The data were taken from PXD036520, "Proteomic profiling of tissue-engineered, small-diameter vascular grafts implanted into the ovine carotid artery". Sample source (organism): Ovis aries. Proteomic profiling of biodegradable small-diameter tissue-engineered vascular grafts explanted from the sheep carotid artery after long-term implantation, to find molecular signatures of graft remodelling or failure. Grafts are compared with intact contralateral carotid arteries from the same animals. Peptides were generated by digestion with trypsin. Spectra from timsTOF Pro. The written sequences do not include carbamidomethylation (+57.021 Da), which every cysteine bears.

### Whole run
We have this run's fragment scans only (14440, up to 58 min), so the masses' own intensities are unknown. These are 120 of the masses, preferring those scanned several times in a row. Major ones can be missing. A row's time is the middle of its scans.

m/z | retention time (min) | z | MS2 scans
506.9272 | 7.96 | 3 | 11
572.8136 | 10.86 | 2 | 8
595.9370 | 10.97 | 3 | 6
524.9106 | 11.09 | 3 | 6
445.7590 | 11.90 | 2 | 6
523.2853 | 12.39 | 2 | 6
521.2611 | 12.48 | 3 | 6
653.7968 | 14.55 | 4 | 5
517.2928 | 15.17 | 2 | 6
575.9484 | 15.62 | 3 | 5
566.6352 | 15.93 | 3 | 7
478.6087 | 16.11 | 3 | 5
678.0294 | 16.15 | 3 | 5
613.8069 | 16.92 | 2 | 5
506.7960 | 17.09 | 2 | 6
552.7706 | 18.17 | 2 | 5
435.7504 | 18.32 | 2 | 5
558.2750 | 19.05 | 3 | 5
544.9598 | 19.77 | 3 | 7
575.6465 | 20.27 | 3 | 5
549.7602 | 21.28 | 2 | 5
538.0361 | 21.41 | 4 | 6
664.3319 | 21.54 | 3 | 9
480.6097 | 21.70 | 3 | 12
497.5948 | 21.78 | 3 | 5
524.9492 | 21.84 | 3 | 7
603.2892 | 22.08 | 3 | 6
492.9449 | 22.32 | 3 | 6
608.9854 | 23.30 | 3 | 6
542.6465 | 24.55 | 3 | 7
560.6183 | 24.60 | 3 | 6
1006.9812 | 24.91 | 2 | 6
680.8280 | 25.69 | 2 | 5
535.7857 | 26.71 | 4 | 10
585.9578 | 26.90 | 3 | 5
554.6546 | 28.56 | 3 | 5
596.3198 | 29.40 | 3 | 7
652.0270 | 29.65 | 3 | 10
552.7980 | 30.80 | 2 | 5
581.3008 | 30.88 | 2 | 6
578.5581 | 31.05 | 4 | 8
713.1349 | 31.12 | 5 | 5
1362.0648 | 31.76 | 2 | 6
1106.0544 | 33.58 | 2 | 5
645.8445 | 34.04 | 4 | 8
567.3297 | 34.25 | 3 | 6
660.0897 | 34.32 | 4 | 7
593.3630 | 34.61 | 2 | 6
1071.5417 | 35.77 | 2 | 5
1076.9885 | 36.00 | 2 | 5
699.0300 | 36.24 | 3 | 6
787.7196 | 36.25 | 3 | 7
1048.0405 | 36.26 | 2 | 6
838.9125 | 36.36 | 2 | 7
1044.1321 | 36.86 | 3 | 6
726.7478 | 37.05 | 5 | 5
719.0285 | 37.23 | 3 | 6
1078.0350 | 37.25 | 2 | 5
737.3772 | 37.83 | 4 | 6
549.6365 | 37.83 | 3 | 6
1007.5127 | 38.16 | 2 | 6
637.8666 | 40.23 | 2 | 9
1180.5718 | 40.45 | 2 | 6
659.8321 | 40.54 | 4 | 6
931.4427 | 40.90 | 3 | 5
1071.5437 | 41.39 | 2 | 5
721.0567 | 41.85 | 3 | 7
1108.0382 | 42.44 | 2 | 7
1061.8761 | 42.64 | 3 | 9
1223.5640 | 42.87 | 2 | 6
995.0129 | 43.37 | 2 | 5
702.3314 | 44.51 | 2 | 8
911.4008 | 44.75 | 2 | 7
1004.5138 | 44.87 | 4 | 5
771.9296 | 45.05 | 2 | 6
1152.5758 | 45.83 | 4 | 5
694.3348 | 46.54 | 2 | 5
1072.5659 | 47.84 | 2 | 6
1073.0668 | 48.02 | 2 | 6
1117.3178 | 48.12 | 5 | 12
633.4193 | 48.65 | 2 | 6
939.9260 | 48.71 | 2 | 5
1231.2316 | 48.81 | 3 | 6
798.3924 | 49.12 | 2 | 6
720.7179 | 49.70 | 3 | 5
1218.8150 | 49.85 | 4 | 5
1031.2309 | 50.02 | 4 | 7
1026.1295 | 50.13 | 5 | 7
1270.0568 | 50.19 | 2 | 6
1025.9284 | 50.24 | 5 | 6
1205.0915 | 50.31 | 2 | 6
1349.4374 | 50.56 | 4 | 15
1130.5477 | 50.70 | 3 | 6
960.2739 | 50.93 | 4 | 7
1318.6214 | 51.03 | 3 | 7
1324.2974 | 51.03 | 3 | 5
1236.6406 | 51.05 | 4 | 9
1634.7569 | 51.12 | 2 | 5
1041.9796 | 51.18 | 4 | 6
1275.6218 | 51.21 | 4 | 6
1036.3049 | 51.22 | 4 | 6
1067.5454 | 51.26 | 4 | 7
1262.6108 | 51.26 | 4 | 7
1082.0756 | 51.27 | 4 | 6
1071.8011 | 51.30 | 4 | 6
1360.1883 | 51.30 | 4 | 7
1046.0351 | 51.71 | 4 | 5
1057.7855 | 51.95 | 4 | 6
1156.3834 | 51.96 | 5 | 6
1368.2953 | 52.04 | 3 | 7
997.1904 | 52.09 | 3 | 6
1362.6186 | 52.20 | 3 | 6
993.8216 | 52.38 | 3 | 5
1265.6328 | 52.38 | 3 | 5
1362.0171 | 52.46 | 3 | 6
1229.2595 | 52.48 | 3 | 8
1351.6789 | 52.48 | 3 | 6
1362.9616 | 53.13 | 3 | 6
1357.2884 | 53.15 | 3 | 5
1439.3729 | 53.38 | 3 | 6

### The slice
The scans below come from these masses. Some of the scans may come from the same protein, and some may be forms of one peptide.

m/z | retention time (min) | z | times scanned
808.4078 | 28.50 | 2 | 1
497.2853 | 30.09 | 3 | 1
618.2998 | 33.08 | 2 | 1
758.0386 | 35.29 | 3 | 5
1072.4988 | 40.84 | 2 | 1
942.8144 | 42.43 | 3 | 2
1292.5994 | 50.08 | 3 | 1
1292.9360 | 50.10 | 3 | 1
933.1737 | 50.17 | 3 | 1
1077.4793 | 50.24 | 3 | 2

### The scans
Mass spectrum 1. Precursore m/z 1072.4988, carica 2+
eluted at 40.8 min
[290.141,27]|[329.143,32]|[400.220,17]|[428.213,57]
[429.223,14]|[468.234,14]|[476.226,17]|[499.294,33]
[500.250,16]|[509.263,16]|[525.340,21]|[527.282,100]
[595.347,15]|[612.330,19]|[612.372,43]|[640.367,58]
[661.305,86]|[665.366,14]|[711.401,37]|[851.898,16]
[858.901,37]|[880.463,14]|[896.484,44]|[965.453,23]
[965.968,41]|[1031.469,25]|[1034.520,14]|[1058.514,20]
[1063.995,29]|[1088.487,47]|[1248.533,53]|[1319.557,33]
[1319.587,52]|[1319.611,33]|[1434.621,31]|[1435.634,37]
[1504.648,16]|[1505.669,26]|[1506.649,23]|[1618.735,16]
Explained peaks:
y2 +DR: 290.141
y3 +W: 476.226
y5 +GQ: 661.305
y8 +PCI: 1031.469
y9 +G: 1088.487
y10 +C: 1248.533
y11 +A: 1319.557
y13 +AN: 1504.648
y15^2+ +VL: 858.901
y18^2+ +GGV: 965.453
b4: 329.143
b5 +V: 428.213
b6 +V: 527.282
b7 +L: 640.367
b8 +A: 711.401
b10 +NA: 896.484
b6-18: 509.263
a5: 400.220
a7: 612.372
p-17^2+: 1063.995
Peptide: DVGGVVLANACGPCIGQWDR (confidence 0.99)
From: Aconitate hydratase, mitochondrial (JEQ12_015178, A0A6P7E0I5)

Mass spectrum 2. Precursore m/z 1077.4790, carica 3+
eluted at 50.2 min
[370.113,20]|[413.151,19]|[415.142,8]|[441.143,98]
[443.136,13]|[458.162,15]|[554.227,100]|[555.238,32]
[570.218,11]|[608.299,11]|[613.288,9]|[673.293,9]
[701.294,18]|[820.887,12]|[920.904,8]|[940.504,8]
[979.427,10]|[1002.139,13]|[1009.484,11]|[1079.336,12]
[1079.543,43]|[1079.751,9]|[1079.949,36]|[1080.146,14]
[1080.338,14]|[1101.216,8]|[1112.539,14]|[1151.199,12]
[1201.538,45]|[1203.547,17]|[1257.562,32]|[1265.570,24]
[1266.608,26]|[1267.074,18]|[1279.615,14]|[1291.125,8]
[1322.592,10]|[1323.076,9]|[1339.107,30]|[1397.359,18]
Explained peaks: none made
Peptide: no confident match

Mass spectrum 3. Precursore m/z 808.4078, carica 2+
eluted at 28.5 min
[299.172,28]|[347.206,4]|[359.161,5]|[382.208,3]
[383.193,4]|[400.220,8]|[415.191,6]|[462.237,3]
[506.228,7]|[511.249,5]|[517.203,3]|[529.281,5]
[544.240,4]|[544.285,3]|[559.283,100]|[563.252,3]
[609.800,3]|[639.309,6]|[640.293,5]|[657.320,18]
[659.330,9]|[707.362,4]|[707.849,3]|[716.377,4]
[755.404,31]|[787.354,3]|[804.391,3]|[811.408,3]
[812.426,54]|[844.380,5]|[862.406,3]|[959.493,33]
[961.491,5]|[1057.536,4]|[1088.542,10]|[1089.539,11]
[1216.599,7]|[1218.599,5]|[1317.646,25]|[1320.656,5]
Explained peaks:
y3 +TAR: 347.206
y4 +D: 462.237
y5 +P: 559.283
y7 +PV: 755.404
y8 +G: 812.426
y9 +F: 959.493
y10 +E: 1088.542
y11 +Q: 1216.599
y12 +T: 1317.646
y12^2+: 659.330
b3 +NAI: 299.172
b4 +T: 400.220
b6 +QE: 657.320
b7 +F: 804.391
b10 +GPV: 1057.536
y13-17^2+: 707.362
b4-18: 382.208
b4-17: 383.193
b5-17: 511.249
b6-18: 639.309
b6-17: 640.293
b7-17: 787.354
b8-17: 844.380
int TQEF: 506.228
y10 13C: 1089.539
Peptide: NAITQEFGPVPDTAR (confidence 0.99)
From: Aconitate hydratase, mitochondrial (JEQ12_015178, A0A6P7E0I5)

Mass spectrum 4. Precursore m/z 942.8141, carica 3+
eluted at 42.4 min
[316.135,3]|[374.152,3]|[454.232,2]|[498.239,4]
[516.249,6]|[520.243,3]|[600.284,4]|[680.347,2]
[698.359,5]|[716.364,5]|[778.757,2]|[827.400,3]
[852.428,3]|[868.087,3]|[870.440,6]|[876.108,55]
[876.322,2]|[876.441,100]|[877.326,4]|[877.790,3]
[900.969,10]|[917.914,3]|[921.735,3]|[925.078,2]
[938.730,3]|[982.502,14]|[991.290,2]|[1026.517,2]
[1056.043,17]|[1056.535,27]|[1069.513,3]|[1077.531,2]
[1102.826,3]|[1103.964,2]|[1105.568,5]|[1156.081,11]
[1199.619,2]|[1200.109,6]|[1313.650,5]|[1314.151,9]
Explained peaks:
y17^2+: 852.428
y18^2+ +P: 900.969
y19^2+ +Y: 982.502
y20^2+ +F: 1056.043
y21^2+ +V: 1105.568
y22^2+ +T: 1156.081
y23^2+ +S: 1199.619
y25^2+ +PM: 1313.650
y25^3+: 876.108
b5: 516.249
b7 +TV: 716.364
b5-18: 498.239
b7-18: 698.359
int PMS: 316.135
y25^3+ 13C: 876.441
y20^2+ 13C: 1056.535
y25^2+ 13C: 1314.151
Peptide: SIPMSTVFYPSDGVATEKAVELAANTK (confidence 0.90)
From: Transketolase (JEQ12_008381, A0A6P3EPF2)

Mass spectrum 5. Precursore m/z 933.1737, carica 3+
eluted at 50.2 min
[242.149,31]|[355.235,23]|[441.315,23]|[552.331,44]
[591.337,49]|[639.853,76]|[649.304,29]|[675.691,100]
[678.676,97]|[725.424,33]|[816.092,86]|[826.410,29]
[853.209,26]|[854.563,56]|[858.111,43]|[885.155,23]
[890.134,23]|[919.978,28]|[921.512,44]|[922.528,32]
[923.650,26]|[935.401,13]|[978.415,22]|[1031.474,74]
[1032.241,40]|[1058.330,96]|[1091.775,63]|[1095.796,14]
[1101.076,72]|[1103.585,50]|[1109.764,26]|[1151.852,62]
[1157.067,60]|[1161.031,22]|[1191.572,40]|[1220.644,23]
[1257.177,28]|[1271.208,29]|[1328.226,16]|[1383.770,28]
Explained peaks:
y15^2+: 921.512
y18^2+ +PFD: 1101.076
b2 +LQ: 242.149
b3 +L: 355.235
y10-18^2+: 591.337
Peptide: LQLLEPFDKWDGRDLEDLQILIK (confidence 0.60)
From: Aconitate hydratase, mitochondrial (JEQ12_015178, A0A6P7E0I5), if the peptide is right

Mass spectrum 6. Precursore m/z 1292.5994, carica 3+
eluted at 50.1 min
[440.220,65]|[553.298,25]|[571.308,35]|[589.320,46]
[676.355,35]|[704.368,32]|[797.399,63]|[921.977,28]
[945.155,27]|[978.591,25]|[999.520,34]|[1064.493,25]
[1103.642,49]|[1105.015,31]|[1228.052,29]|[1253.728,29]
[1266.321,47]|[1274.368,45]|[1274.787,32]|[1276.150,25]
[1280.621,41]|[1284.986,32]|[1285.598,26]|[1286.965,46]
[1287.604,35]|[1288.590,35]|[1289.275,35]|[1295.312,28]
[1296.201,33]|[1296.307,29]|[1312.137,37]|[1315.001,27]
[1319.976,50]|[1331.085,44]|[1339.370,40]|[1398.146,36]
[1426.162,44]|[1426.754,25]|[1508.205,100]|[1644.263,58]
Explained peaks:
y26^2+: 1426.162
y29^2+ +SWY: 1644.263
b6: 589.320
b7 +S: 676.355
b6-18: 571.308
b10-18: 1064.493
Peptide: SSSLTLSWYGSSYDGGSAVQSYSVEIWDSVDKTWK (confidence 0.60)
From: Myosin light chain kinase, smooth muscle (JEQ12_001429, A0A836AQA7), if the peptide is right

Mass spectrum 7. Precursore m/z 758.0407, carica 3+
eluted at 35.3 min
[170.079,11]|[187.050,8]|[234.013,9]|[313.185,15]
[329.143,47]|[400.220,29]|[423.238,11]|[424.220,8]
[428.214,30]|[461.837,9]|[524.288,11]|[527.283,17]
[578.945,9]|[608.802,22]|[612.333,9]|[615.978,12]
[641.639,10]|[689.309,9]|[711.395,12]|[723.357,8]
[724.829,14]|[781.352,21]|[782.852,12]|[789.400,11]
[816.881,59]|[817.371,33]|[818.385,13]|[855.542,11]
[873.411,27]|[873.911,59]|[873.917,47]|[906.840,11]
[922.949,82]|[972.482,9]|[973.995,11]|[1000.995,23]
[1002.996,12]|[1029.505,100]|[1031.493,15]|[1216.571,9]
Relative to scan 1, this peptide measures about 128.12 Da heavier. Shared peaks include that scan's b4, b5, b6 and b8. Shifted by that mass, divided by the ion's charge: scan 1's y15^2+ to 922.949 (y16^2+ here), y18^2+ to 1029.505 (y19^2+ here).
Explained peaks:
y6: 789.400
y10^2+: 608.802
y13^2+ +NAC: 781.352
y14^2+ +A: 816.881
y15^2+ +L: 873.411
y16^2+ +V: 922.949
y17^2+ +V: 972.482
y18^2+ +G: 1000.995
y19^2+ +G: 1029.505
b4: 329.143
b5 +V: 428.214
b6 +V: 527.283
b8 +LA: 711.395
a5: 400.220
int VGGV: 313.185
y15^2+ 13C: 873.917
Peptide: DVGGVVLANACGPCIGQWDRK (confidence 0.90)
From: Aconitate hydratase, mitochondrial (JEQ12_015178, A0A6P7E0I5)

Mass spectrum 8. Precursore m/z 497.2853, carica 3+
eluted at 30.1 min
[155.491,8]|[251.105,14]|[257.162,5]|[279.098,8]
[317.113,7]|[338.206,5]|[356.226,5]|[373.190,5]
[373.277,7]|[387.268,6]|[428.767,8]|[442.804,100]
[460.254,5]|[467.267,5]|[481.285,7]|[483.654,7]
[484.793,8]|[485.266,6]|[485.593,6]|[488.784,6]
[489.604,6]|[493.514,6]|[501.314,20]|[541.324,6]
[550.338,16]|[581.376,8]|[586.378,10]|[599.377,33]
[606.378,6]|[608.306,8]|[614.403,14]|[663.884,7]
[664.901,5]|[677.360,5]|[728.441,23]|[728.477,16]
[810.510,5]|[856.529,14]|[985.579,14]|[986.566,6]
Explained peaks:
y3 +IVR: 387.268
y4 +N: 501.314
y5 +I: 614.403
y6 +N: 728.441
y7 +K: 856.529
y7^2+: 428.767
y8 +E: 985.579
y10^2+ +LL: 606.378
y11^2+ +D: 663.884
b2 +YD: 279.098
y2-17: 257.162
y9-17^2+: 541.324
b6-17^2+: 373.190
a2: 251.105
int KNI: 356.226
Peptide: YDLLEKNINIVR (confidence 0.99)
From: Aconitate hydratase, mitochondrial (JEQ12_015178, A0A6P7E0I5)

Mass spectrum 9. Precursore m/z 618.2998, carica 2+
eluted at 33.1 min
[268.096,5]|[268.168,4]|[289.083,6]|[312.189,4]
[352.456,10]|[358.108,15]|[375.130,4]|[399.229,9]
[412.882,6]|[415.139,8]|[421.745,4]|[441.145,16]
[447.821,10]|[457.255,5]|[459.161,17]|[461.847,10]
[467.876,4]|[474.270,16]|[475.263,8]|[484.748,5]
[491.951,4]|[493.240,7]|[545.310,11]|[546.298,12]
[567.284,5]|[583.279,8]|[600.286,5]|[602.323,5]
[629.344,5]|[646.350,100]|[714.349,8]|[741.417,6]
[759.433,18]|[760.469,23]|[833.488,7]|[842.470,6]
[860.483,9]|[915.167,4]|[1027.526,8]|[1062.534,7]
Explained peaks:
y4: 474.270
y5 +A: 545.310
y6 +T: 646.350
y7 +L: 759.433
y8 +T: 860.483
y10 +DS: 1062.534
b2 +[Acetyl]-MD: 289.083
y3-18: 399.229
y7-18: 741.417
y8-18: 842.470
y8-18^2+: 421.745
b3-18: 358.108
b4-18: 459.161
Peptide: [Acetyl]-MDSTLTAGEIR (confidence 0.99)
From: Alanyl-tRNA synthetase 1 (AARS1, A0AC11BXM3)

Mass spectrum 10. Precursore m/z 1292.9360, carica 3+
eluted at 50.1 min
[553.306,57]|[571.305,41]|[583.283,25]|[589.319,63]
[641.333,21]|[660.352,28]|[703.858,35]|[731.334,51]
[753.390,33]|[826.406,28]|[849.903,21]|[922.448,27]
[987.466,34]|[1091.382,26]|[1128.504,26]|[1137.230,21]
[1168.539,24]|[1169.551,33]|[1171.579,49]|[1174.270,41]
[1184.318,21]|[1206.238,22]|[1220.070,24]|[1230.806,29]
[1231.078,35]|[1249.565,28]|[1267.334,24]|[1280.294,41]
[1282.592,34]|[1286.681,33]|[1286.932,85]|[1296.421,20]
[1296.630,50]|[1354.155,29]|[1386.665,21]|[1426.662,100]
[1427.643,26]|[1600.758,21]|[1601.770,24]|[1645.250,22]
Explained peaks:
y11^2+: 703.858
y12^2+ +V: 753.390
y21^2+: 1171.579
y24^2+ +SYD: 1354.155
y28^2+: 1600.758
b6: 589.319
b11: 1169.551
y5-17: 660.352
y22-18^2+: 1220.070
b6-18: 571.305
p-17^3+: 1286.932
Peptide: SSSLTLSWYGSSYDGGSAVQSYSVEIWDSVDKTWK as its M+1 isotope (confidence 0.60)
From: Myosin light chain kinase, smooth muscle (JEQ12_001429, A0A836AQA7), if the peptide is right

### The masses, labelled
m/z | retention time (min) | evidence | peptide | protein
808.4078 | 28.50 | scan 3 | NAITQEFGPVPDTAR | Aconitate hydratase, mitochondrial (A0A6P7E0I5)
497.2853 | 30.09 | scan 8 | YDLLEKNINIVR | Aconitate hydratase, mitochondrial (A0A6P7E0I5)
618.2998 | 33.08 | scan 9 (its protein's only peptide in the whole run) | [Acetyl]-MDSTLTAGEIR | AARS1 (rests on one peptide)
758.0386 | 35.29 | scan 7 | DVGGVVLANACGPCIGQWDRK | Aconitate hydratase, mitochondrial (A0A6P7E0I5)
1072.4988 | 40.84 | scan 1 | DVGGVVLANACGPCIGQWDR | Aconitate hydratase, mitochondrial (A0A6P7E0I5)
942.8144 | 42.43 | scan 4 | SIPMSTVFYPSDGVATEKAVELAANTK | Transketolase (A0A6P3EPF2)
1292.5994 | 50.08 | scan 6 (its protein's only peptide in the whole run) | SSSLTLSWYGSSYDGGSAVQSYSVEIWDSVDKTWK (uncertain) | Myosin light chain kinase, smooth muscle (A0A836AQA7), if the peptide is right (rests on one peptide)
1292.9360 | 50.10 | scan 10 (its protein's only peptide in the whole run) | SSSLTLSWYGSSYDGGSAVQSYSVEIWDSVDKTWK as its M+1 isotope (uncertain) | Myosin light chain kinase, smooth muscle (A0A836AQA7), if the peptide is right (rests on one peptide)
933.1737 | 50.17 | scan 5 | LQLLEPFDKWDGRDLEDLQILIK (uncertain) | Aconitate hydratase, mitochondrial (A0A6P7E0I5), if the peptide is right
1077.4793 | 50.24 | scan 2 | unassigned | -

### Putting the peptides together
- Scans 1, 3, 7 and 8: 4 peptides of Aconitate hydratase, mitochondrial (JEQ12_015178, A0A6P7E0I5). These scans cover residues 45-56, 438-458 and 634-648 of its 780 residues. Scan 5 may belong here too.